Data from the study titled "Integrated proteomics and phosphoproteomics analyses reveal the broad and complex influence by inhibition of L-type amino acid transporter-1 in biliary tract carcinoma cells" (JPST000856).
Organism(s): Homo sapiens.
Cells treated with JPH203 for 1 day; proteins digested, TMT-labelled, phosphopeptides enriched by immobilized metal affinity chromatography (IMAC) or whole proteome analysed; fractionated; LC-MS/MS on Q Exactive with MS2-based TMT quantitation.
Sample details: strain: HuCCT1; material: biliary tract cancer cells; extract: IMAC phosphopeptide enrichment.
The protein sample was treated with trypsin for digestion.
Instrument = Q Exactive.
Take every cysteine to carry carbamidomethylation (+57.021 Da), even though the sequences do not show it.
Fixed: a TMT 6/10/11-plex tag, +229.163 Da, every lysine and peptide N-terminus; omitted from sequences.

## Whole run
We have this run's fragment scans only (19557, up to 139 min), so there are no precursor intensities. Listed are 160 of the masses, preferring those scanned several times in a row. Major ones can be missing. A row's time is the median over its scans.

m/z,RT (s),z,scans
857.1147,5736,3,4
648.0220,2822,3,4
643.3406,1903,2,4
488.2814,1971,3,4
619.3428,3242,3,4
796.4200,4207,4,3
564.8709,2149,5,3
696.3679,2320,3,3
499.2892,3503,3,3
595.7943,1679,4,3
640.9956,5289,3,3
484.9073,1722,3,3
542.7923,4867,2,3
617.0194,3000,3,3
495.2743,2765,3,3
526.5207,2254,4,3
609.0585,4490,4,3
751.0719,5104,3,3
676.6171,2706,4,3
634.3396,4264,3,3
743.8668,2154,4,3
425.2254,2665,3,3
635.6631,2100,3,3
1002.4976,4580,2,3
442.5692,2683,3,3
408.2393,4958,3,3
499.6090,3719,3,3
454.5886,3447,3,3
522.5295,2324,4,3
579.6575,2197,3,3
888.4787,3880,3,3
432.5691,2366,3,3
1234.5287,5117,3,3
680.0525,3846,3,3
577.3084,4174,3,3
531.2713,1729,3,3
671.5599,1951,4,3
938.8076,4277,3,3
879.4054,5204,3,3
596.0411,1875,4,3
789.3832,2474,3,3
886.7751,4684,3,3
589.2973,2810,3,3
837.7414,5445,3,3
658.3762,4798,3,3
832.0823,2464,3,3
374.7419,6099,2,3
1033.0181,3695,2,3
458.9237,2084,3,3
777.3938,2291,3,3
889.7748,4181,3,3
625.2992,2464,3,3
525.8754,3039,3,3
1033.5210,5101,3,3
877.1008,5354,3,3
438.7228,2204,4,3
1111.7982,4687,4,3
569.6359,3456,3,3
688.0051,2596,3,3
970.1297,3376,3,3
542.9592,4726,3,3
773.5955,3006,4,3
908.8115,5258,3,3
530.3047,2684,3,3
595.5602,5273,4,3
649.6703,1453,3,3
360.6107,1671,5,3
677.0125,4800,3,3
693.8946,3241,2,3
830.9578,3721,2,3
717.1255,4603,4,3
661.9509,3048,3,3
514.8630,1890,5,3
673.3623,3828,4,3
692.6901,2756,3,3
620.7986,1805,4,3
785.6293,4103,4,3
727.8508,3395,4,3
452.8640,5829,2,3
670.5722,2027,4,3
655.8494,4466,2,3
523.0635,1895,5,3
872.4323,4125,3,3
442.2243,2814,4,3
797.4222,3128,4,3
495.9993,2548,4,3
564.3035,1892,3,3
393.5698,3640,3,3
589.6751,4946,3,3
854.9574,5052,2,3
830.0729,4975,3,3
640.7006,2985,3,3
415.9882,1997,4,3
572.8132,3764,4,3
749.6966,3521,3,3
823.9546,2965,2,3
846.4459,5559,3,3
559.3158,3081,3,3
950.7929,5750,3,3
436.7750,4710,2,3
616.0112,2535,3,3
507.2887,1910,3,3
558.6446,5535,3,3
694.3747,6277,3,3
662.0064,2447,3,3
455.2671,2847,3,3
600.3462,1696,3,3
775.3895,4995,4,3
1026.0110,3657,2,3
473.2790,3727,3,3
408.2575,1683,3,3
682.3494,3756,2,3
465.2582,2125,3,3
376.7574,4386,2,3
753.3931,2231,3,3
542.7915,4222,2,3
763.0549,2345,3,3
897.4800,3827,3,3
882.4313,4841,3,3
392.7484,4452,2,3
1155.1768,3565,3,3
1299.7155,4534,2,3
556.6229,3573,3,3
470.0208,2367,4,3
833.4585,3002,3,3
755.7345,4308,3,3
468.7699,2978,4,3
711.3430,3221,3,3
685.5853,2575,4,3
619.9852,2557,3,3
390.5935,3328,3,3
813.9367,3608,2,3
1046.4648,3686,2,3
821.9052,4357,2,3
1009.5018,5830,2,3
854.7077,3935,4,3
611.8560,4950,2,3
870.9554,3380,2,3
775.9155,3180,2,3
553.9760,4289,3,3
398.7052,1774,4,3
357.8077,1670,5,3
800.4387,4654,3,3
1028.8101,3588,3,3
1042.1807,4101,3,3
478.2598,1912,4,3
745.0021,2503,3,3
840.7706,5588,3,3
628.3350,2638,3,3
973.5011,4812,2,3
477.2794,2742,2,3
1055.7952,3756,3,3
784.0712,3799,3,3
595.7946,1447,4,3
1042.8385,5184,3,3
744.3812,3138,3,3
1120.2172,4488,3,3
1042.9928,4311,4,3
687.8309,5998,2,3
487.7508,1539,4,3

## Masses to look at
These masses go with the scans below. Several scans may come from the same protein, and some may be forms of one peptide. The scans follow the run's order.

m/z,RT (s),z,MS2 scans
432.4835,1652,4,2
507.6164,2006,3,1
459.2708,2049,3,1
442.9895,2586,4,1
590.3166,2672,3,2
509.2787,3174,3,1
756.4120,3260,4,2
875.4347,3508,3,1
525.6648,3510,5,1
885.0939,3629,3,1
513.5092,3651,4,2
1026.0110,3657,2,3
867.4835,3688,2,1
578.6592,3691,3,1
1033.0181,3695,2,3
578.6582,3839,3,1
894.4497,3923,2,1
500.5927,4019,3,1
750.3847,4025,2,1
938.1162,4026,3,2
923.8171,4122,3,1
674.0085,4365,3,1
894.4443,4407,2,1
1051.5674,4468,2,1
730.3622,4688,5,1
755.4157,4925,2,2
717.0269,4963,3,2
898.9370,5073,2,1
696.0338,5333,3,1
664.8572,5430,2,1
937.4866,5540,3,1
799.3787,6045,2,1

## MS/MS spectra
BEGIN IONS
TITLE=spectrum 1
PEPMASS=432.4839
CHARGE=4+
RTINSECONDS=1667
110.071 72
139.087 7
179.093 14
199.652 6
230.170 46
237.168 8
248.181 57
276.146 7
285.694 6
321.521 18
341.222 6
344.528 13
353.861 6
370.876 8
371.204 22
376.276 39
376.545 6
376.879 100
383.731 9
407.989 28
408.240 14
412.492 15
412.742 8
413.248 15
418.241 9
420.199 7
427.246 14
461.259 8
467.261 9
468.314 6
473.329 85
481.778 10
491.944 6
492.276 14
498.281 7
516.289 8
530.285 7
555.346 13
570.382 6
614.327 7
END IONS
Marked peaks: [(473.329, "y2"), (110.071, "immonium H"), (230.170, "intact tag"), (376.276, "y1"), (407.989, "parent-H3PO4^4+"), (427.246, "b6^2+"), (408.240, "parent-H3PO4^4+ isotope"), (555.346, "b3-NH3"), (383.731, "b5^2+"), (418.241, "b6-H2O^2+"), (237.168, "y2^2+"), (530.285, "b8-H3PO4^2+"), (468.314, "b2-NH3"), (285.694, "y3^2+"), (570.382, "y3")]
Candidates, best first:
1. RVSHGSHS[Phospho]PPK [very likely]
2. RVSHGS[Phospho]HSPPK [long shot]
The fragments leave the site open.

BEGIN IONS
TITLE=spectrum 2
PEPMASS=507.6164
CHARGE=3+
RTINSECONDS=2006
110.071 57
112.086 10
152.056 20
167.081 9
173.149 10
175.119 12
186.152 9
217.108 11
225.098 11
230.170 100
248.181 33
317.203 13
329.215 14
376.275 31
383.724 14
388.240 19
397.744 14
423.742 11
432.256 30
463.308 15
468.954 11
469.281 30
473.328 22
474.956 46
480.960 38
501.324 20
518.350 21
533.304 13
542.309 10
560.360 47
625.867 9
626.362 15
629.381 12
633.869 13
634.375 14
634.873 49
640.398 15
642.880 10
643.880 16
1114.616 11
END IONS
Marked peaks: [(230.170, "intact tag"), (110.071, "immonium H"), (560.360, "y3"), (474.956, "parent-H3PO4^3+"), (376.275, "y1"), (432.256, "b6-H3PO4^2+"), (473.328, "a3"), (501.324, "b3"), (388.240, "b2"), (640.398, "b4-NH3"), (463.308, "y2"), (397.744, "b5^2+"), (383.724, "y5-H3PO4^2+"), (329.215, "b4^2+"), (317.203, "b1"), (629.381, "y4-H3PO4"), (112.086, "immonium R-NH3")]
Candidates, best first:
1. SAIRHS[Phospho]PSK [near certain]

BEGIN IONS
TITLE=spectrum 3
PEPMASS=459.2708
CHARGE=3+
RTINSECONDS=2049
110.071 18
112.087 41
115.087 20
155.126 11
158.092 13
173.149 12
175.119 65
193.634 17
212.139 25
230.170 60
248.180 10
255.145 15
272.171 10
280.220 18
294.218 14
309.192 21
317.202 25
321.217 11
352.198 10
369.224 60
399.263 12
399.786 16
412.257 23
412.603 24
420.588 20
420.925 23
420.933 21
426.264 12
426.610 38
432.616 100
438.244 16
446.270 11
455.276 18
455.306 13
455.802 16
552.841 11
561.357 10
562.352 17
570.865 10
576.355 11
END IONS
Marked peaks: [(175.119, "y1"), (369.224, "y3"), (230.170, "intact tag"), (112.087, "immonium R-NH3"), (426.610, "parent-H3PO4^3+"), (438.244, "y4-H3PO4"), (255.145, "y2-NH3"), (294.218, "b1^2+"), (455.306, "b4-H3PO4^2+"), (158.092, "y1-NH3"), (272.171, "y2"), (352.198, "y3-NH3")]
Candidates, best first:
1. KPRS[Phospho]PPR [near certain]

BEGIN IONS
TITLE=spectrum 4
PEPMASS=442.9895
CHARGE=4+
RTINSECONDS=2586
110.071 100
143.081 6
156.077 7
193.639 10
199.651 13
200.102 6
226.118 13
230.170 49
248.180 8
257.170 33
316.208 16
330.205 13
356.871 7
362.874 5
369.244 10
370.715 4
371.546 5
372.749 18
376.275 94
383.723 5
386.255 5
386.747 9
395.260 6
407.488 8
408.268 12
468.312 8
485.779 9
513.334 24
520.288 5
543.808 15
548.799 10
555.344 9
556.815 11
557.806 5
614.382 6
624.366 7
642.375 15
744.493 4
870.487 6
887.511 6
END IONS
Marked peaks: [(110.071, "immonium H"), (376.275, "y1"), (230.170, "intact tag"), (257.170, "y2^2+"), (513.334, "y2"), (642.375, "b4-NH3"), (330.205, "b4^2+"), (193.639, "b1^2+"), (555.344, "b3-NH3"), (485.779, "b7-H3PO4^2+"), (386.747, "b5^2+"), (468.312, "b2-NH3"), (870.487, "b6-NH3"), (614.382, "y3"), (887.511, "b6")]
Candidates, best first:
1. RVSSLDT[Phospho]STHK [likely]
2. RVSSLDTS[Phospho]THK [long shot]
The fragments leave the site open.

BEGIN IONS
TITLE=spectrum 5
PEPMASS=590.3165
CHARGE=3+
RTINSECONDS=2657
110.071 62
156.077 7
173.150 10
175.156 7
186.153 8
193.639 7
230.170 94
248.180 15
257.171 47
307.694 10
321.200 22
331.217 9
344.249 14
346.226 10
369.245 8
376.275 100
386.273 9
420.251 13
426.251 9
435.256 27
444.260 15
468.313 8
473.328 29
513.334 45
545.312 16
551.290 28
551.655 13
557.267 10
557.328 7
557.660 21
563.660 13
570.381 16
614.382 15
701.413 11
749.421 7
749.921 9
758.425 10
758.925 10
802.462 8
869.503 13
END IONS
Marked peaks: [(376.275, "y1"), (230.170, "intact tag"), (110.071, "immonium H"), (257.171, "y2^2+"), (513.334, "y2"), (435.256, "b6-H3PO4^2+"), (321.200, "b4-H3PO4^2+"), (557.660, "parent-H3PO4^3+"), (614.382, "y3"), (869.503, "b6-H3PO4"), (701.413, "y4"), (307.694, "y3^2+"), (386.273, "b1"), (468.313, "b2-NH3"), (802.462, "y5"), (193.639, "b1^2+")]
Candidates, best first:
1. RVSS[Phospho]LDTSTHK [likely]
2. RVS[Phospho]SLDTSTHK [long shot]
The fragments leave the site open.

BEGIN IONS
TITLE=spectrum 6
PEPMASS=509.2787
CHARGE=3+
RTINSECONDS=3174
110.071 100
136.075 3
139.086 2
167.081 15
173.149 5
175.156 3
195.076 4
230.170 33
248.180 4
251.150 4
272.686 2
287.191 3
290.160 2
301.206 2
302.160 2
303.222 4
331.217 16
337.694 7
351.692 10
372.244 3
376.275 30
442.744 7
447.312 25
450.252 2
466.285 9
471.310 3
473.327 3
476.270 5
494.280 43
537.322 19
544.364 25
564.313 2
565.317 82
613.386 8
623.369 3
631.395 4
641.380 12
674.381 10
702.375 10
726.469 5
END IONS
Marked peaks: [(110.071, "immonium H"), (565.317, "b3"), (494.280, "b2"), (230.170, "intact tag"), (376.275, "y1"), (447.312, "y2"), (544.364, "y3"), (537.322, "a3"), (331.217, "b1"), (351.692, "b4^2+"), (702.375, "b4"), (674.381, "a4"), (466.285, "a2"), (613.386, "y4-H3PO4"), (442.744, "b6-H3PO4^2+"), (476.270, "b2-H2O"), (726.469, "y5-H3PO4"), (251.150, "internal HL"), (303.222, "a1"), (136.075, "immonium Y"), (272.686, "y3^2+")]
Candidates, best first:
1. TYAHLS[Phospho]PAK [near certain]

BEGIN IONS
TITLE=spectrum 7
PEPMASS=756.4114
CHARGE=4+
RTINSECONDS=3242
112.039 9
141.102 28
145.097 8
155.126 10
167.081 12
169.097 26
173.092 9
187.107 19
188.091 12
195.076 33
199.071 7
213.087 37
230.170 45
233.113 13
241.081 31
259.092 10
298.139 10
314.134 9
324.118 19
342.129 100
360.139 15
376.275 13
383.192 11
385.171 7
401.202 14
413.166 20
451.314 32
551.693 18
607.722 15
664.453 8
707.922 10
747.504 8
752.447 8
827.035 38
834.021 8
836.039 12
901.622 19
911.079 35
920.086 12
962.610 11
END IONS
Marked peaks: -
Candidates, best first: unassigned

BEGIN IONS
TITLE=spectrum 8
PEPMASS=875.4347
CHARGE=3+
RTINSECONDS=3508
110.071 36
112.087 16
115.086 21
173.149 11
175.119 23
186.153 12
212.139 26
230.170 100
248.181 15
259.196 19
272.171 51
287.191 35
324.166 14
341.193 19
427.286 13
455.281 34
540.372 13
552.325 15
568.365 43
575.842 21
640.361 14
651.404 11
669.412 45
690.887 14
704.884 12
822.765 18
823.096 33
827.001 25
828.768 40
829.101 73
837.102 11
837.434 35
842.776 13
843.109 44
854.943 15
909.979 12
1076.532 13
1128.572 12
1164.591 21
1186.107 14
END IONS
Marked peaks: [(230.170, "intact tag"), (272.171, "y2"), (669.412, "b5"), (568.365, "b4"), (110.071, "immonium H"), (287.191, "b1"), (455.281, "b3"), (175.119, "y1"), (575.842, "b9^2+"), (259.196, "a1"), (341.193, "y3-H3PO4"), (112.087, "immonium R-NH3"), (854.943, "b14^2+"), (640.361, "b10^2+"), (842.776, "parent-H3PO4^3+"), (427.286, "a3"), (540.372, "a4"), (704.884, "b11^2+"), (651.404, "b5-H2O")]
Candidates, best first:
1. GPALTPIRDEEWGGHSPRS[Phospho]PR [very likely]

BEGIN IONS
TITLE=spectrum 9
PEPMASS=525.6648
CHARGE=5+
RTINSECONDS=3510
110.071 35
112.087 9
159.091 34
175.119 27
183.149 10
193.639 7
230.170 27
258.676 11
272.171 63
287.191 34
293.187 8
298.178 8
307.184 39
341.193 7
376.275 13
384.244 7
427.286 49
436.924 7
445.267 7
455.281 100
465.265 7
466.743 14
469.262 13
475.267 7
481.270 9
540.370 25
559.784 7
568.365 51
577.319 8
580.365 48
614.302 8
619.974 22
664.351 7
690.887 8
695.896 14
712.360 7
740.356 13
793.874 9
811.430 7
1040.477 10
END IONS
The same neutral mass as scan 8, in a different charge state and at about the same time. Recurring here: that scan's b1, b3, b4, y1 and y2.
Marked peaks: [(455.281, "b3"), (272.171, "y2"), (568.365, "b4"), (427.286, "a3"), (110.071, "immonium H"), (287.191, "b1"), (159.091, "immonium W"), (175.119, "y1"), (230.170, "intact tag"), (540.370, "a4"), (466.743, "y9-H3PO4^2+"), (740.356, "internal PIRDEE"), (112.087, "immonium R-NH3"), (384.244, "b2"), (559.784, "y10-H3PO4^2+"), (341.193, "y3-H3PO4")]
Candidates, best first:
1. GPALTPIRDEEWGGHSPRS[Phospho]PR [very likely]
2. GPALTPIRDEEWGGHS[Phospho]PRSPR [long shot]
The fragments leave the site open.

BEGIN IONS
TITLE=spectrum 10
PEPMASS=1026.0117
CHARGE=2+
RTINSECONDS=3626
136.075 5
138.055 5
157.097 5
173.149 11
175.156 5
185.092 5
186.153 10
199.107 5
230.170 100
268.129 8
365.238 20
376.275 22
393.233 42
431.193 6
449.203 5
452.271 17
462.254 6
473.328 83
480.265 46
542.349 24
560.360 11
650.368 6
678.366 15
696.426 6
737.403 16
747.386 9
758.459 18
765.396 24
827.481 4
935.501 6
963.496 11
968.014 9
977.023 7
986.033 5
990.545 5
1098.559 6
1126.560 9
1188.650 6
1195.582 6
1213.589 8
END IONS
Marked peaks: [(230.170, "intact tag"), (473.328, "y2"), (480.265, "b2"), (393.233, "b1"), (765.396, "b5"), (542.349, "y3-H2O"), (376.275, "y1"), (365.238, "a1"), (758.459, "y5"), (452.271, "a2"), (737.403, "a5"), (678.366, "b4"), (560.360, "y3"), (963.496, "b7"), (747.386, "b5-H2O"), (1126.560, "b8"), (977.023, "parent-H3PO4^2+"), (650.368, "a4"), (1098.559, "a8"), (1195.582, "b9-H3PO4"), (462.254, "b2-H2O"), (935.501, "a7"), (1188.650, "y9-H3PO4"), (157.097, "internal SP-CO"), (199.107, "internal PT"), (990.545, "y7-H3PO4"), (136.075, "immonium Y"), (185.092, "internal SP"), (449.203, "internal SPTY"), (827.481, "y6-H3PO4")]
Candidates, best first:
1. YSPTSPTYS[Phospho]PTSPK [very likely]

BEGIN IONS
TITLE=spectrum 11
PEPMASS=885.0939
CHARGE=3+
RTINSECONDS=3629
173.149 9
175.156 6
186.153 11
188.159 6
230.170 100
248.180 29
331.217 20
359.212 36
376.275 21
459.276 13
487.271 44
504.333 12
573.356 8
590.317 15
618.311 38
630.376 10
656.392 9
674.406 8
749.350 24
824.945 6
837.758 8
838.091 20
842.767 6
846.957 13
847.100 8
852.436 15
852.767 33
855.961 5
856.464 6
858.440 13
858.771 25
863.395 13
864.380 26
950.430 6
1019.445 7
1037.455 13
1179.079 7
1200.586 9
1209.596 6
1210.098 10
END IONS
Marked peaks: [(230.170, "intact tag"), (487.271, "b2"), (618.311, "b3"), (359.212, "b1"), (749.350, "b4"), (376.275, "y1"), (331.217, "a1"), (590.317, "a3"), (852.436, "y14^2+"), (1037.455, "b7"), (846.957, "y15-H3PO4^2+"), (863.395, "b5"), (459.276, "a2"), (504.333, "y2"), (674.406, "y4-H3PO4"), (573.356, "y3-H3PO4"), (1019.445, "b7-H2O"), (950.430, "b6")]
Candidates, best first:
1. EQMMNSSISSGSGSLRTS[Phospho]QK [likely]
2. EQMMNSSISSGSGSLRT[Phospho]SQK [long shot]
3. EQMMNSSISSGSGS[Phospho]LRTSQK [long shot]
4. EQMMNSSIS[Phospho]SGSGSLRTSQK [long shot]
The fragments leave the site open.

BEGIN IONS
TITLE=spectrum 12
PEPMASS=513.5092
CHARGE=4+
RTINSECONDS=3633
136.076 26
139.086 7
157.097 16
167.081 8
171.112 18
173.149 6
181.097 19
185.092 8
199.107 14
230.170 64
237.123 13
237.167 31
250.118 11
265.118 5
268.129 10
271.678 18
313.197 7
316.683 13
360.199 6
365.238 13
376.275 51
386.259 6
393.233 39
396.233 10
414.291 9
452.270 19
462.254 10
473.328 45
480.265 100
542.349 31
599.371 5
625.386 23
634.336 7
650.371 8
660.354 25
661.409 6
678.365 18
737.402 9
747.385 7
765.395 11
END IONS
The same neutral mass as scan 10, at another charge and at about the same time. A modification may sit on another residue here, which would move the fragments between the two sites. Shared peaks include that scan's b1, b2, b4, b5, y1 and y2.
Marked peaks: [(480.265, "b2"), (230.170, "intact tag"), (376.275, "y1"), (473.328, "y2"), (393.233, "b1"), (542.349, "y3-H3PO4"), (237.167, "y2^2+"), (136.076, "immonium Y"), (660.354, "b4-H2O"), (452.270, "a2"), (181.097, "internal PT-H2O"), (271.678, "y3-H3PO4^2+"), (171.112, "internal PT-CO"), (678.365, "b4"), (157.097, "internal SP-CO"), (199.107, "internal PT"), (365.238, "a1"), (237.123, "internal TY-CO"), (765.395, "b5"), (462.254, "b2-H2O"), (737.402, "a5"), (185.092, "internal SP"), (650.371, "a4"), (167.081, "internal SP-H2O"), (747.385, "b5-H2O"), (265.118, "internal TY")]
Candidates, best first:
1. YSPTSPTYSPTS[Phospho]PK [likely]
2. YSPTSPTYS[Phospho]PTSPK [long shot]
The fragments leave the site open.

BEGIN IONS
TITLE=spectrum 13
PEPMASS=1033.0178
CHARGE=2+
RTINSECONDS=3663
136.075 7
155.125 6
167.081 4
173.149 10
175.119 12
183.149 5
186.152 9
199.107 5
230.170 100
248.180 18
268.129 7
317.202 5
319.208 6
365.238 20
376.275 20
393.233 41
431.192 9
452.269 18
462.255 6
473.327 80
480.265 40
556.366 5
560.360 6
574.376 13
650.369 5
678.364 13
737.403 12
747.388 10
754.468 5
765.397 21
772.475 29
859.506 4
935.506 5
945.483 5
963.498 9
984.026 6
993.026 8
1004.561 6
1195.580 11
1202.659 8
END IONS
Marked peaks: [(230.170, "intact tag"), (473.327, "y2"), (393.233, "b1"), (480.265, "b2"), (772.475, "y5"), (765.397, "b5"), (376.275, "y1"), (365.238, "a1"), (452.269, "a2"), (574.376, "y3"), (678.364, "b4"), (737.403, "a5"), (1195.580, "b9-H3PO4"), (747.388, "b5-H2O"), (963.498, "b7"), (1202.659, "y9-H3PO4"), (136.075, "immonium Y"), (462.255, "b2-H2O"), (984.026, "parent-H3PO4^2+"), (1004.561, "y7-H3PO4"), (556.366, "y3-H2O"), (945.483, "b7-H2O"), (754.468, "y5-H2O"), (199.107, "internal PT"), (650.369, "a4"), (935.506, "a7")]
Candidates, best first:
1. YSPTSPTYS[Phospho]PTTPK [very likely]

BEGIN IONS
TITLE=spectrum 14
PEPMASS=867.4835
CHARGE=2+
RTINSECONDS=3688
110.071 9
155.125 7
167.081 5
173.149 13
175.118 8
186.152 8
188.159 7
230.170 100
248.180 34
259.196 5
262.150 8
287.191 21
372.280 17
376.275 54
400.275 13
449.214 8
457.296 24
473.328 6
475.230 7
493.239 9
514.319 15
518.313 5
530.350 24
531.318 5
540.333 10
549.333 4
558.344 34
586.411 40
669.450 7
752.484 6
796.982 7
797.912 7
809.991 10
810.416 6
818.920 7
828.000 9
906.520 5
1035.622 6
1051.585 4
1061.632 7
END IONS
Marked peaks: [(230.170, "intact tag"), (376.275, "y1"), (586.411, "y3"), (558.344, "b4"), (457.296, "b3"), (530.350, "a4"), (287.191, "b1"), (372.280, "a2"), (400.275, "b2"), (540.333, "b4-H2O"), (669.450, "y4-H3PO4"), (259.196, "a1")]
Candidates, best first:
1. GIGTPPNTT[Phospho]PIK [very likely]

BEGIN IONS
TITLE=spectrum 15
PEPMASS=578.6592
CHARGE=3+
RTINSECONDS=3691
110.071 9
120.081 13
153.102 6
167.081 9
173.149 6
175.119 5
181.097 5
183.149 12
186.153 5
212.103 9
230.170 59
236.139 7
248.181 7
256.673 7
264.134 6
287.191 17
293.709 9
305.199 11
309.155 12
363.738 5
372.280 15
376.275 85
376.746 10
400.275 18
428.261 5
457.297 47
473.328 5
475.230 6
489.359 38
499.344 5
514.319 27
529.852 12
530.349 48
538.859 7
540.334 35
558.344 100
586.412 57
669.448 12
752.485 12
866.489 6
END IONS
Same neutral mass as scan 14, in a different charge state and at about the same time. Shared peaks include that scan's b1, b2, b3, b4, y1 and y3.
Marked peaks: [(558.344, "b4"), (376.275, "y1"), (230.170, "intact tag"), (586.412, "y3"), (530.349, "a4"), (457.297, "b3"), (489.359, "y2"), (540.334, "b4-H2O"), (400.275, "b2"), (287.191, "b1"), (372.280, "a2"), (669.448, "y4-H3PO4"), (309.155, "internal PPN"), (293.709, "y3^2+"), (212.103, "internal PN"), (866.489, "b7")]
Candidates, best first:
1. GIGTPPNTT[Phospho]PIK [very likely]
2. GIGTPPNT[Phospho]TPIK [long shot]
The fragments leave the site open.

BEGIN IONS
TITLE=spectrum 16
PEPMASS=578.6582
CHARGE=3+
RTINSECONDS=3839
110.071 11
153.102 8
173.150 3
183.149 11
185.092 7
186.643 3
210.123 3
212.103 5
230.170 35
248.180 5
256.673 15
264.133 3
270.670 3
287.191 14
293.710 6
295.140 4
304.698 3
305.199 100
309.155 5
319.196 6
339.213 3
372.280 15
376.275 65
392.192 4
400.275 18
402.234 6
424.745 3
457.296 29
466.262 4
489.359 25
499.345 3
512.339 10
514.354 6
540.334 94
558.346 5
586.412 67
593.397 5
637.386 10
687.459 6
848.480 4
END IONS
Same neutral mass as scan 14, in a different charge state, but 3 min later. A modification may sit on another residue here, which would move the fragments between the two sites. Shared peaks include scan 14's b1, b2, b3, y1 and y3.
Marked peaks: [(540.334, "b4-H3PO4"), (586.412, "y3"), (376.275, "y1"), (230.170, "intact tag"), (457.296, "b3"), (489.359, "y2"), (400.275, "b2"), (372.280, "a2"), (287.191, "b1"), (637.386, "b5-H3PO4"), (293.710, "y3^2+"), (687.459, "y4"), (212.103, "internal PN"), (309.155, "internal PPN"), (848.480, "b7-H3PO4")]
Candidates, best first:
1. GIGT[Phospho]PPNTTPIK [near certain]

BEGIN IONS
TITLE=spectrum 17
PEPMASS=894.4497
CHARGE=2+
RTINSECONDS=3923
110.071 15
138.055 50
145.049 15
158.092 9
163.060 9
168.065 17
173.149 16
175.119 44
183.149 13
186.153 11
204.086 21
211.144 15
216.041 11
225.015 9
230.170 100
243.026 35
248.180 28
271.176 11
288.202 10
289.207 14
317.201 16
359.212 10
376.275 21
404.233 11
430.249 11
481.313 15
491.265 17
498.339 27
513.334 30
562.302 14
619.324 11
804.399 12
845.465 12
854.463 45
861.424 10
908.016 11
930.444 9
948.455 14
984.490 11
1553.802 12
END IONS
Marked peaks: [(230.170, "intact tag"), (175.119, "y1"), (498.339, "y4"), (491.265, "b3"), (317.201, "b1"), (481.313, "y4-NH3"), (948.455, "b9"), (289.207, "a1"), (562.302, "b4"), (804.399, "b7"), (845.465, "parent-H3PO4^2+"), (271.176, "y2-NH3"), (619.324, "b5"), (216.041, "immonium Y(ph)"), (984.490, "y8"), (404.233, "b2"), (861.424, "b8"), (288.202, "y2"), (930.444, "b9-H2O"), (158.092, "y1-NH3")]
Candidates, best first:
1. SSSAGGQGSY[Phospho]VPLLR [very likely]
2. SSSAGGQGS[Phospho]YVPLLR [long shot]
The fragments leave the site open.

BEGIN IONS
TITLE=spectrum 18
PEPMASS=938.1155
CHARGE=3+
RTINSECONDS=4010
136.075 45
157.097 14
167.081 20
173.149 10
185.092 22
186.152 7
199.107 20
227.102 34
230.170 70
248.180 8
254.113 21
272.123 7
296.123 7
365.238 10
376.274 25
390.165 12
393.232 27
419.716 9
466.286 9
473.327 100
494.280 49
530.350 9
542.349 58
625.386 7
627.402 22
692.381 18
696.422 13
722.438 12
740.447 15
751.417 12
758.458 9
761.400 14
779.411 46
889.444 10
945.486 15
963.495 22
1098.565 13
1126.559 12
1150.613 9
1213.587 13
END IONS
Marked peaks: [(473.327, "y2"), (230.170, "intact tag"), (542.349, "y3-H3PO4"), (494.280, "b2"), (779.411, "b5"), (136.075, "immonium Y"), (227.102, "internal PE"), (393.232, "b1"), (376.274, "y1"), (185.092, "internal SP"), (963.495, "b7"), (254.113, "internal SPS-H2O"), (167.081, "internal SP-H2O"), (199.107, "internal TP"), (692.381, "b4"), (740.447, "y5-H3PO4"), (945.486, "b7-H2O"), (157.097, "internal SP-CO"), (761.400, "b5-H2O"), (1213.587, "b9"), (1098.565, "a8"), (751.417, "a5"), (1126.559, "b8"), (390.165, "internal PEY"), (365.238, "a1"), (466.286, "a2"), (419.716, "y5^2+"), (272.123, "internal SPS")]
Candidates, best first:
1. YTPTSPSYSPSSPEYTPTS[Phospho]PK [very likely]
2. YTPTSPSYSPSSPEYT[Phospho]PTSPK [long shot]
The fragments leave the site open.

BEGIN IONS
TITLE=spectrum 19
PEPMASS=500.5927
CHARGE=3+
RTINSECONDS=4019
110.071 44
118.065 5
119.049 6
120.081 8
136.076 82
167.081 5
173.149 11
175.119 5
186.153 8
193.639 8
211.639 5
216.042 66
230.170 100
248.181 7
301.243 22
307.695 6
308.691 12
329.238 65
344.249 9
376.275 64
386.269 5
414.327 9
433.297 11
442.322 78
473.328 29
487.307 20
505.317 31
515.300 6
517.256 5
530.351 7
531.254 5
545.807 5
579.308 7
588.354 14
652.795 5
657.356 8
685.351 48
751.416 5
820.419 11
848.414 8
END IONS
Marked peaks: [(230.170, "intact tag"), (136.076, "immonium Y"), (442.322, "b2"), (216.042, "immonium Y(ph)"), (329.238, "b1"), (376.275, "y1"), (685.351, "b3"), (505.317, "y2"), (301.243, "a1"), (487.307, "y2-H2O"), (588.354, "y3-CH4SO"), (820.419, "a4"), (414.327, "a2"), (657.356, "a3"), (848.414, "b4"), (751.416, "y4-CH4SO")]
Candidates, best first:
1. VLY[Phospho]YM[Oxidation]EK [near certain]

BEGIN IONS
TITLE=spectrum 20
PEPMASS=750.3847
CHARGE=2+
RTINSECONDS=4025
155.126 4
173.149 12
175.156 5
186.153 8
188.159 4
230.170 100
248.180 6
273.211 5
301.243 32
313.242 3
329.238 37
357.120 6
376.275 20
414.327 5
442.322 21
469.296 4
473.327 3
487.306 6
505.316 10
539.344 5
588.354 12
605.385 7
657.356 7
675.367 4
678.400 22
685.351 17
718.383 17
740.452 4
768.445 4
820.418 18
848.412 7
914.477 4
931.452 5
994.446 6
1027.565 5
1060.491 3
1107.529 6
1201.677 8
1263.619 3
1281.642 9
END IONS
The same neutral mass as scan 19, at another charge and at about the same time. The peaks in common include scan 19's b1, b2, b3, b4, y1 and y2.
Marked peaks: [(230.170, "intact tag"), (329.238, "b1"), (301.243, "a1"), (442.322, "b2"), (376.275, "y1"), (820.418, "a4"), (718.383, "parent-CH4SO^2+"), (685.351, "b3"), (588.354, "y3-CH4SO"), (505.316, "y2"), (657.356, "a3"), (848.412, "b4"), (1107.529, "y6-CH4SO"), (994.446, "y5-CH4SO"), (487.306, "y2-H2O"), (931.452, "b5-CH4SO"), (414.327, "a2"), (1060.491, "b6-CH4SO")]
Candidates, best first:
1. VLY[Phospho]YM[Oxidation]EK [likely]
2. VLYY[Phospho]M[Oxidation]EK [long shot]
The fragments leave the site open.

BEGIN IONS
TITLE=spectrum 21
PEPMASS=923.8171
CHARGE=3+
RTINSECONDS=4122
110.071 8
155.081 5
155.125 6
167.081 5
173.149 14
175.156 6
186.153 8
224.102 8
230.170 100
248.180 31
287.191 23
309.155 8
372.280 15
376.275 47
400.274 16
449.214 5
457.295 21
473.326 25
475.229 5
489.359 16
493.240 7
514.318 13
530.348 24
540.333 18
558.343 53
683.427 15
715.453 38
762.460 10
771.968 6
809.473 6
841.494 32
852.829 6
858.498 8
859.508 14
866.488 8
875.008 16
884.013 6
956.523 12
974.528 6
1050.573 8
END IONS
Against scan 15, this peptide measures about 1035.47 Da heavier. The peaks in common include scan 15's b1, b2, b3, b4, b7, y1 and y2.
Marked peaks: [(230.170, "intact tag"), (558.343, "b4"), (376.275, "y1"), (715.453, "y4"), (841.494, "y6-H3PO4"), (530.348, "a4"), (287.191, "b1"), (457.295, "b3"), (540.333, "b4-H2O"), (489.359, "y2"), (400.274, "b2"), (372.280, "a2"), (683.427, "internal PIKN[Deamidated]"), (956.523, "y7-H3PO4"), (762.460, "y10-H3PO4^2+"), (866.488, "b7"), (1050.573, "b9-H3PO4"), (309.155, "internal PPN")]
Candidates, best first:
1. GIGTPPNTT[Phospho]PIKN[Deamidated]GS[Phospho]PEIK [very likely]

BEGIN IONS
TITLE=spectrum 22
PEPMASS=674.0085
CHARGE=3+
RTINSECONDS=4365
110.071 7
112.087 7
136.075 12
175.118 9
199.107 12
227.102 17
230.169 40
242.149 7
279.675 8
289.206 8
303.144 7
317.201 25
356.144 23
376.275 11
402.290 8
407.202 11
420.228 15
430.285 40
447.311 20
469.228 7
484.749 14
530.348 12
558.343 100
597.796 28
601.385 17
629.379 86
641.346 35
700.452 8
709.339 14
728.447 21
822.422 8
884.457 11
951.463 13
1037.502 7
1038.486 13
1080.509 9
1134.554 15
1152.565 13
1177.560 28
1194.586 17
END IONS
Marked peaks: [(558.343, "b3"), (629.379, "b4"), (230.169, "intact tag"), (430.285, "b2"), (641.346, "parent-H3PO4^3+"), (597.796, "y9-H3PO4^2+"), (317.201, "b1"), (356.144, "internal PEE"), (728.447, "b5"), (227.102, "internal PE"), (1194.586, "y9-H3PO4"), (601.385, "a4"), (420.228, "y6-H3PO4^2+"), (484.749, "y7-H3PO4^2+"), (199.107, "internal PE-CO"), (136.075, "immonium Y"), (530.348, "a3"), (407.202, "y3-H3PO4"), (175.118, "y1"), (402.290, "a2"), (289.206, "a1"), (700.452, "a5"), (469.228, "internal PEEI"), (242.149, "internal LQ"), (112.087, "immonium R-NH3")]
Candidates, best first:
1. SLQAVPEEIYRYS[Phospho]R [likely]

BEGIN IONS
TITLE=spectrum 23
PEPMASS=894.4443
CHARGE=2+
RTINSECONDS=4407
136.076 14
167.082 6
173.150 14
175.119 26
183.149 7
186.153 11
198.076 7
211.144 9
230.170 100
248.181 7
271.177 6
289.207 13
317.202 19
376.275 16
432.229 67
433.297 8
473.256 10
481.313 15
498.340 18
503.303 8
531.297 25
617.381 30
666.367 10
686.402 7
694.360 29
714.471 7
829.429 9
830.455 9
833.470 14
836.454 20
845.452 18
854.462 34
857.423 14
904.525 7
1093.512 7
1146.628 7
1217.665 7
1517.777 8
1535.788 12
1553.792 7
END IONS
Same precursor as scan 17, but 8 min later. A modification may sit on another residue here, which would move the fragments between the two sites. Recurring here: scan 17's b1, y1 and y4.
Marked peaks: [(230.170, "intact tag"), (175.119, "y1"), (317.202, "b1"), (845.452, "parent-H3PO4^2+"), (498.340, "y4"), (481.313, "y4-NH3"), (136.076, "immonium Y"), (289.207, "a1"), (473.256, "b3-H3PO4"), (1217.665, "y12"), (1093.512, "b10-H3PO4"), (1146.628, "y11"), (904.525, "y8"), (271.177, "y2-NH3")]
Candidates, best first:
1. SSS[Phospho]AGGQGSYVPLLR [toss-up]
2. SS[Phospho]SAGGQGSYVPLLR [long shot]
The fragments leave the site open.
Likely co-fragmented peptide: SDVYYFS[Phospho]PSGK/2 at m/z 894.44, with y1 376.275, b2 432.229, y2 433.297, b3 531.297, y4 617.381, b4 694.360, b5 857.423

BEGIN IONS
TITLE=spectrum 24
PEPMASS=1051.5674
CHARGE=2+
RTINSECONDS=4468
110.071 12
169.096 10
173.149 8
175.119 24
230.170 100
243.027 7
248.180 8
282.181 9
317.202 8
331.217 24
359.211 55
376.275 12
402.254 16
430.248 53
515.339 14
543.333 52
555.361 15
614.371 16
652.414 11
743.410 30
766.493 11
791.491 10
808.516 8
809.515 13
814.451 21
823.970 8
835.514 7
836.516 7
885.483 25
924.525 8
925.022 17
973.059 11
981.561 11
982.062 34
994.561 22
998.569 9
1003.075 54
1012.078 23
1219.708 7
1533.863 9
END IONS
Marked peaks: [(230.170, "intact tag"), (359.211, "b1"), (430.248, "b2"), (543.333, "b3"), (743.410, "b5"), (885.483, "b7"), (175.119, "y1"), (331.217, "a1"), (814.451, "b6"), (402.254, "a2"), (614.371, "b4"), (555.361, "y5"), (515.339, "a3"), (791.491, "y7-NH3"), (169.096, "internal PA"), (282.181, "internal PAL"), (998.569, "b8"), (808.516, "y7")]
Candidates, best first:
1. EALAEAALES[Phospho]PRPALVR [near certain]

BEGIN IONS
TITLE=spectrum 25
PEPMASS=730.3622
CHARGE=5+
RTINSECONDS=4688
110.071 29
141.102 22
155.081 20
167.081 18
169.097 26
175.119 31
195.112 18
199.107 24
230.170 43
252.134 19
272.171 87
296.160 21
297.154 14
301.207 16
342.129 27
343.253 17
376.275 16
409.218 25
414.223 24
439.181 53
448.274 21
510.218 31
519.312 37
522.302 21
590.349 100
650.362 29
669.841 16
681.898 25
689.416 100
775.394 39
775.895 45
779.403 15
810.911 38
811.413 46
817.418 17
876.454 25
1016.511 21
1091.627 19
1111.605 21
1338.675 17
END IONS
Marked peaks: [(689.416, "b5"), (590.349, "b4"), (439.181, "internal PPED"), (811.413, "b14^2+ isotope"), (775.895, "b13^2+ isotope"), (230.170, "intact tag"), (775.394, "b13^2+"), (810.911, "b14^2+"), (519.312, "b3"), (510.218, "internal PPEDA"), (175.119, "y1"), (110.071, "immonium H"), (650.362, "y5"), (342.129, "internal PED"), (169.097, "internal AP"), (409.218, "y3"), (876.454, "y7"), (199.107, "internal PT"), (141.102, "internal AP-CO"), (1111.605, "b9"), (448.274, "b2"), (296.160, "internal PPT"), (522.302, "y4"), (1016.511, "y9-H3PO4"), (155.081, "internal PG"), (252.134, "internal PGP"), (195.112, "internal PP"), (1338.675, "y13-H3PO4"), (817.418, "y16-H3PO4^2+"), (301.207, "b1"), (669.841, "y13-H3PO4^2+"), (779.403, "y6"), (297.154, "internal PAQ")]
Candidates, best first:
1. AFAAVPTSHPPEDAPAQPPTPGPAAS[Phospho]PEQLSFR [near certain]

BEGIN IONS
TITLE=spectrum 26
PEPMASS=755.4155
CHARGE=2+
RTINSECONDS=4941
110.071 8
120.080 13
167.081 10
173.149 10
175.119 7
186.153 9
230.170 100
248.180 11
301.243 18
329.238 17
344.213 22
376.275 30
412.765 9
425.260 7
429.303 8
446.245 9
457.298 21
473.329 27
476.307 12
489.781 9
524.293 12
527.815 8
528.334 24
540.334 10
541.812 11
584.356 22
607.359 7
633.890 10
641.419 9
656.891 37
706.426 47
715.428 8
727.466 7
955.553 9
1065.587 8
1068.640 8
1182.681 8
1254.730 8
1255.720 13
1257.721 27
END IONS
Marked peaks: [(230.170, "intact tag"), (706.426, "parent-H3PO4^2+"), (528.334, "b3"), (344.213, "b1"), (457.298, "b2"), (541.812, "b8-H3PO4^2+"), (955.553, "y9-H3PO4"), (641.419, "b4"), (429.303, "a2"), (1068.640, "y10-H3PO4")]
Candidates, best first:
1. NLALSRES[Phospho]LVV [likely]
2. NLALS[Phospho]RESLVV [long shot]
The fragments leave the site open.

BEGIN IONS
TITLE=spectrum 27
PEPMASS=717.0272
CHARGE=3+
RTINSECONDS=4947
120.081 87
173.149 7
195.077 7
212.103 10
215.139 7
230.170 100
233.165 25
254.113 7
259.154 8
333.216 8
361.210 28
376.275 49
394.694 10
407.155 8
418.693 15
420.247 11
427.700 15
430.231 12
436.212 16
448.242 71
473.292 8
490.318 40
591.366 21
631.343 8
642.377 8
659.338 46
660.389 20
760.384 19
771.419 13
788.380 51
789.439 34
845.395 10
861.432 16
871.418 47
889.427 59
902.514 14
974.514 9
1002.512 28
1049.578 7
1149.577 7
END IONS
Marked peaks: [(230.170, "intact tag"), (120.081, "immonium F"), (448.242, "b2"), (889.427, "b6"), (788.380, "b5"), (376.275, "y1"), (871.418, "b6-H2O"), (659.338, "b4"), (490.318, "y2"), (361.210, "b1"), (1002.512, "b7"), (591.366, "y3"), (660.389, "y4-H3PO4"), (760.384, "a5"), (861.432, "a6"), (902.514, "y6-H3PO4"), (430.231, "b2-H2O"), (420.247, "a2"), (212.103, "internal PN"), (974.514, "a7"), (473.292, "y2-NH3"), (333.216, "a1"), (631.343, "a4"), (1149.577, "b8"), (1049.578, "y7-H3PO4"), (215.139, "internal TL")]
Candidates, best first:
1. MSPNETLFLES[Phospho]TNK [near certain]

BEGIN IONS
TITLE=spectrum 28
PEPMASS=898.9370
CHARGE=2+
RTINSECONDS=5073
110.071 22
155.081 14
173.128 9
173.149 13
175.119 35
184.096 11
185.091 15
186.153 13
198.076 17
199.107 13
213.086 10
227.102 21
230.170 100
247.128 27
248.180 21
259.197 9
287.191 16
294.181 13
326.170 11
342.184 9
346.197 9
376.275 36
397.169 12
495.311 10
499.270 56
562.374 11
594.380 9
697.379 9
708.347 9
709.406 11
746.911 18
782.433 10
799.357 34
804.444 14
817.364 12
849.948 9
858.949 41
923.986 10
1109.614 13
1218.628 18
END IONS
Marked peaks: [(230.170, "intact tag"), (499.270, "b3"), (175.119, "y1"), (799.357, "b6-H3PO4"), (287.191, "b1"), (342.184, "internal PLM"), (849.948, "parent-H3PO4^2+"), (259.197, "a1")]
Candidates, best first:
1. GPDGCT[Phospho]PLMLASLR [toss-up]
2. GPDGCTPLMLAS[Phospho]LR [long shot]
The fragments leave the site open.

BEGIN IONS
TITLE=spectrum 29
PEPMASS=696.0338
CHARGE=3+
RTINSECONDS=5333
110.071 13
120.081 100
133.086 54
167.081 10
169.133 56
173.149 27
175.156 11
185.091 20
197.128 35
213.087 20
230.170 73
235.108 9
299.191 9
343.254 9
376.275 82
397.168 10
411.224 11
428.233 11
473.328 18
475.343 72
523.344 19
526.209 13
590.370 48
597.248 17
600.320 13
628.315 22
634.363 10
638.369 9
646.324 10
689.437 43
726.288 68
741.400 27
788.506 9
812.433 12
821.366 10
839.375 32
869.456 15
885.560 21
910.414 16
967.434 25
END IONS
Marked peaks: [(120.081, "immonium F"), (376.275, "y1"), (230.170, "intact tag"), (475.343, "y2"), (726.288, "b4"), (169.133, "internal PV-CO"), (590.370, "y3"), (689.437, "y4"), (197.128, "internal PV"), (839.375, "b5"), (741.400, "b5-H3PO4"), (967.434, "b7"), (628.315, "b4-H3PO4"), (885.560, "y6"), (185.091, "internal SP"), (597.248, "b3"), (910.414, "b6"), (869.456, "b7-H3PO4"), (526.209, "b2"), (812.433, "b6-H3PO4"), (411.224, "internal PVVD"), (428.233, "b2-H3PO4"), (397.168, "b1"), (167.081, "internal SP-H2O"), (821.366, "b5-H2O"), (235.108, "internal FS"), (788.506, "y5")]
Candidates, best first:
1. S[Phospho]EAELAGFSPVVDVK [near certain]

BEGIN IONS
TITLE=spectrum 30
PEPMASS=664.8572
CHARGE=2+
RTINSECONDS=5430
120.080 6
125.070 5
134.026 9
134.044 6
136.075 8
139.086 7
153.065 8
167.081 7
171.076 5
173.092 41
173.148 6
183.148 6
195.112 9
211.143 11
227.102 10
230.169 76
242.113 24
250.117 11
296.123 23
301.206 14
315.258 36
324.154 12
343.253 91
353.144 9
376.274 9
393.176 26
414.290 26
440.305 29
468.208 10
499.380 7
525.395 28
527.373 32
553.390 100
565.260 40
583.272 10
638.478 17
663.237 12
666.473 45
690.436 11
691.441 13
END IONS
Marked peaks: [(553.390, "b3"), (343.253, "b1"), (230.169, "intact tag"), (666.473, "b4"), (173.092, "y2"), (565.260, "y6-H3PO4"), (315.258, "a1"), (440.305, "b2"), (525.395, "a3"), (242.113, "y3-H3PO4"), (638.478, "a4"), (663.237, "y6"), (324.154, "internal PPE"), (211.143, "internal PL"), (227.102, "internal PE"), (468.208, "y5-H3PO4"), (195.112, "internal PP"), (183.148, "internal PL-CO")]
Candidates, best first:
1. LPLLPPES[Phospho]PG [near certain]

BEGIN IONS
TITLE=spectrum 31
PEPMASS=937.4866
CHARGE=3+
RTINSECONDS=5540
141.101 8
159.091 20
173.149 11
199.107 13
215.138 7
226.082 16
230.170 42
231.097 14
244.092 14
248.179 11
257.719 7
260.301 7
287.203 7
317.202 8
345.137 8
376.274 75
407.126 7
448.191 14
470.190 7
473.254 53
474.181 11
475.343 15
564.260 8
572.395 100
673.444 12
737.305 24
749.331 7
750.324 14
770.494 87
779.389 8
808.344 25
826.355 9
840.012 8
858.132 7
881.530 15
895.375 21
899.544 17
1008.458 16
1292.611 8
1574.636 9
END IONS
Marked peaks: [(572.395, "y3"), (770.494, "y5"), (376.274, "y1"), (473.254, "b3-H3PO4"), (230.170, "intact tag"), (808.344, "b6-H2O"), (737.305, "b5-H2O"), (895.375, "b7-H2O"), (159.091, "immonium W"), (899.544, "y6"), (1008.458, "b8-H2O"), (226.082, "internal EN-H2O"), (881.530, "y6-H2O"), (475.343, "y2"), (244.092, "internal EN"), (231.097, "internal TE"), (199.107, "internal PT"), (673.444, "y4"), (474.181, "internal TENE"), (826.355, "b6"), (317.202, "b1"), (345.137, "internal TEN"), (215.138, "internal LT")]
Candidates, best first:
1. SSS[Phospho]PSASLTENELLWEPTPVK [likely]
2. SS[Phospho]SPSASLTENELLWEPTPVK [long shot]
The fragments leave the site open.

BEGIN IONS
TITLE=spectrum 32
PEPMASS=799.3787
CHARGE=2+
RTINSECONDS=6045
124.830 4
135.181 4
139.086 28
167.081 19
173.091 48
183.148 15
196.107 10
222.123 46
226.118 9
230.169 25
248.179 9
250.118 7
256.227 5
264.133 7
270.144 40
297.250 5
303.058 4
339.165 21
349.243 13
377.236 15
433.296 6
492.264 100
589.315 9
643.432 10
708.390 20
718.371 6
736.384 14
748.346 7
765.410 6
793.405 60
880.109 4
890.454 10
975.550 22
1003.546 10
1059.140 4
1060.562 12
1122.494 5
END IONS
Marked peaks: [(492.264, "b2"), (793.405, "b5"), (173.091, "y2"), (270.144, "y3"), (230.169, "intact tag"), (975.550, "a7"), (339.165, "y4-H3PO4"), (708.390, "a4"), (377.236, "b1"), (736.384, "b4"), (349.243, "a1"), (1060.562, "b8"), (1003.546, "b7"), (890.454, "b6"), (589.315, "b3"), (718.371, "b4-H2O"), (765.410, "a5")]
Candidates, best first:
1. FDPFGPIGTS[Phospho]PPG [near certain]

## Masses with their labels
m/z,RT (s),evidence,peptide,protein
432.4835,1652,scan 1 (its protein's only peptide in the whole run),RVSHGSHS[Phospho]PPK (site uncertain),MCPH1 (rests on one peptide)
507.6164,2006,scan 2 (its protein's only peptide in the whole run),SAIRHS[Phospho]PSK,MTCL2 (rests on one peptide)
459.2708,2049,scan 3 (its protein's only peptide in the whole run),KPRS[Phospho]PPR,PEG10 (or a close relative) (rests on one peptide)
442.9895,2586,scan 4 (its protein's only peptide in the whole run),RVSSLDT[Phospho]STHK (site uncertain),DDX50 (rests on one peptide)
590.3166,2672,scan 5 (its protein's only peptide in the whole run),RVSS[Phospho]LDTSTHK (site uncertain),DDX50 (rests on one peptide)
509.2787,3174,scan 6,TYAHLS[Phospho]PAK,LSR
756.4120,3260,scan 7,not assigned,-
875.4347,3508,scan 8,GPALTPIRDEEWGGHSPRS[Phospho]PR,LSR
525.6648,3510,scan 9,GPALTPIRDEEWGGHSPRS[Phospho]PR (site uncertain),LSR
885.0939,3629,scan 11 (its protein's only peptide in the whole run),EQMMNSSISSGSGSLRTS[Phospho]QK (site uncertain),DLG1 (rests on one peptide)
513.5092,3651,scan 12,YSPTSPTYSPTS[Phospho]PK (site uncertain),POLR2A
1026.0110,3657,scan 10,YSPTSPTYS[Phospho]PTSPK,POLR2A
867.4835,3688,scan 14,GIGTPPNTT[Phospho]PIK,NSD2
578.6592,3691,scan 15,GIGTPPNTT[Phospho]PIK (site uncertain),NSD2
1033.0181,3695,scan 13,YSPTSPTYS[Phospho]PTTPK,POLR2A
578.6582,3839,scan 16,GIGT[Phospho]PPNTTPIK,NSD2
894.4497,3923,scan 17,SSSAGGQGSY[Phospho]VPLLR (site uncertain),LSR
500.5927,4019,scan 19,VLY[Phospho]YM[Oxidation]EK,LSR
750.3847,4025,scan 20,VLY[Phospho]YM[Oxidation]EK (site uncertain),LSR
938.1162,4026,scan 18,YTPTSPSYSPSSPEYTPTS[Phospho]PK (site uncertain),POLR2A
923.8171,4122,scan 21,GIGTPPNTT[Phospho]PIKN[Deamidated]GS[Phospho]PEIK,NSD2
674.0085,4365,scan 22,SLQAVPEEIYRYS[Phospho]R (uncertain),"SCRIB, if the peptide is right"
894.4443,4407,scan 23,SSS[Phospho]AGGQGSYVPLLR (site uncertain),LSR
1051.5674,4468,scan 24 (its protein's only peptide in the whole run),EALAEAALES[Phospho]PRPALVR,NHERF1 (rests on one peptide)
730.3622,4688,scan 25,AFAAVPTSHPPEDAPAQPPTPGPAAS[Phospho]PEQLSFR,SCRIB
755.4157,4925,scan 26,NLALSRES[Phospho]LVV (site uncertain),LSR
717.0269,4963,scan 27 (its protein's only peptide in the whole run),MSPNETLFLES[Phospho]TNK,RRAGC (or a close relative) (rests on one peptide)
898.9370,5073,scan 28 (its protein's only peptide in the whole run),GPDGCT[Phospho]PLMLASLR (site uncertain),NOTCH2 (rests on one peptide)
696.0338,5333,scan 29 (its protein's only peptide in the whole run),S[Phospho]EAELAGFSPVVDVK,RETREG2 (rests on one peptide)
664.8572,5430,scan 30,LPLLPPES[Phospho]PG,SCRIB
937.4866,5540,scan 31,SSS[Phospho]PSASLTENELLWEPTPVK (site uncertain),a variant or close relative of NSD2
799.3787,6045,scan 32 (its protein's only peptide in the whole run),FDPFGPIGTS[Phospho]PPG,PSMF1 (rests on one peptide)

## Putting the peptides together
- Scans 6, 8, 9, 17, 19, 20, 23 and 26: 5 peptides of Lipolysis-stimulated lipoprotein receptor (LSR, Q86X29). These scans cover residues 327-335, 363-377, 404-410, 449-469 and 639-649 of its 649 residues.
- Scans 10, 12, 13 and 18: 3 peptides of DNA-directed RNA polymerase II subunit RPB1 (POLR2A, P24928). These scans cover residues 1839-1859, 1874-1887 and 1909-1922 of its 1970 residues.
- Scans 14, 15, 16, 21 and 31: 3 peptides of Histone-lysine N-methyltransferase NSD2 (NSD2, O96028) or of its close relatives.
- Scans 25 and 30: 2 peptides of Protein scribble homolog (SCRIB, Q14160). These scans cover residues 846-855 and 1323-1355 of its 1655 residues. Scan 22 may belong here too.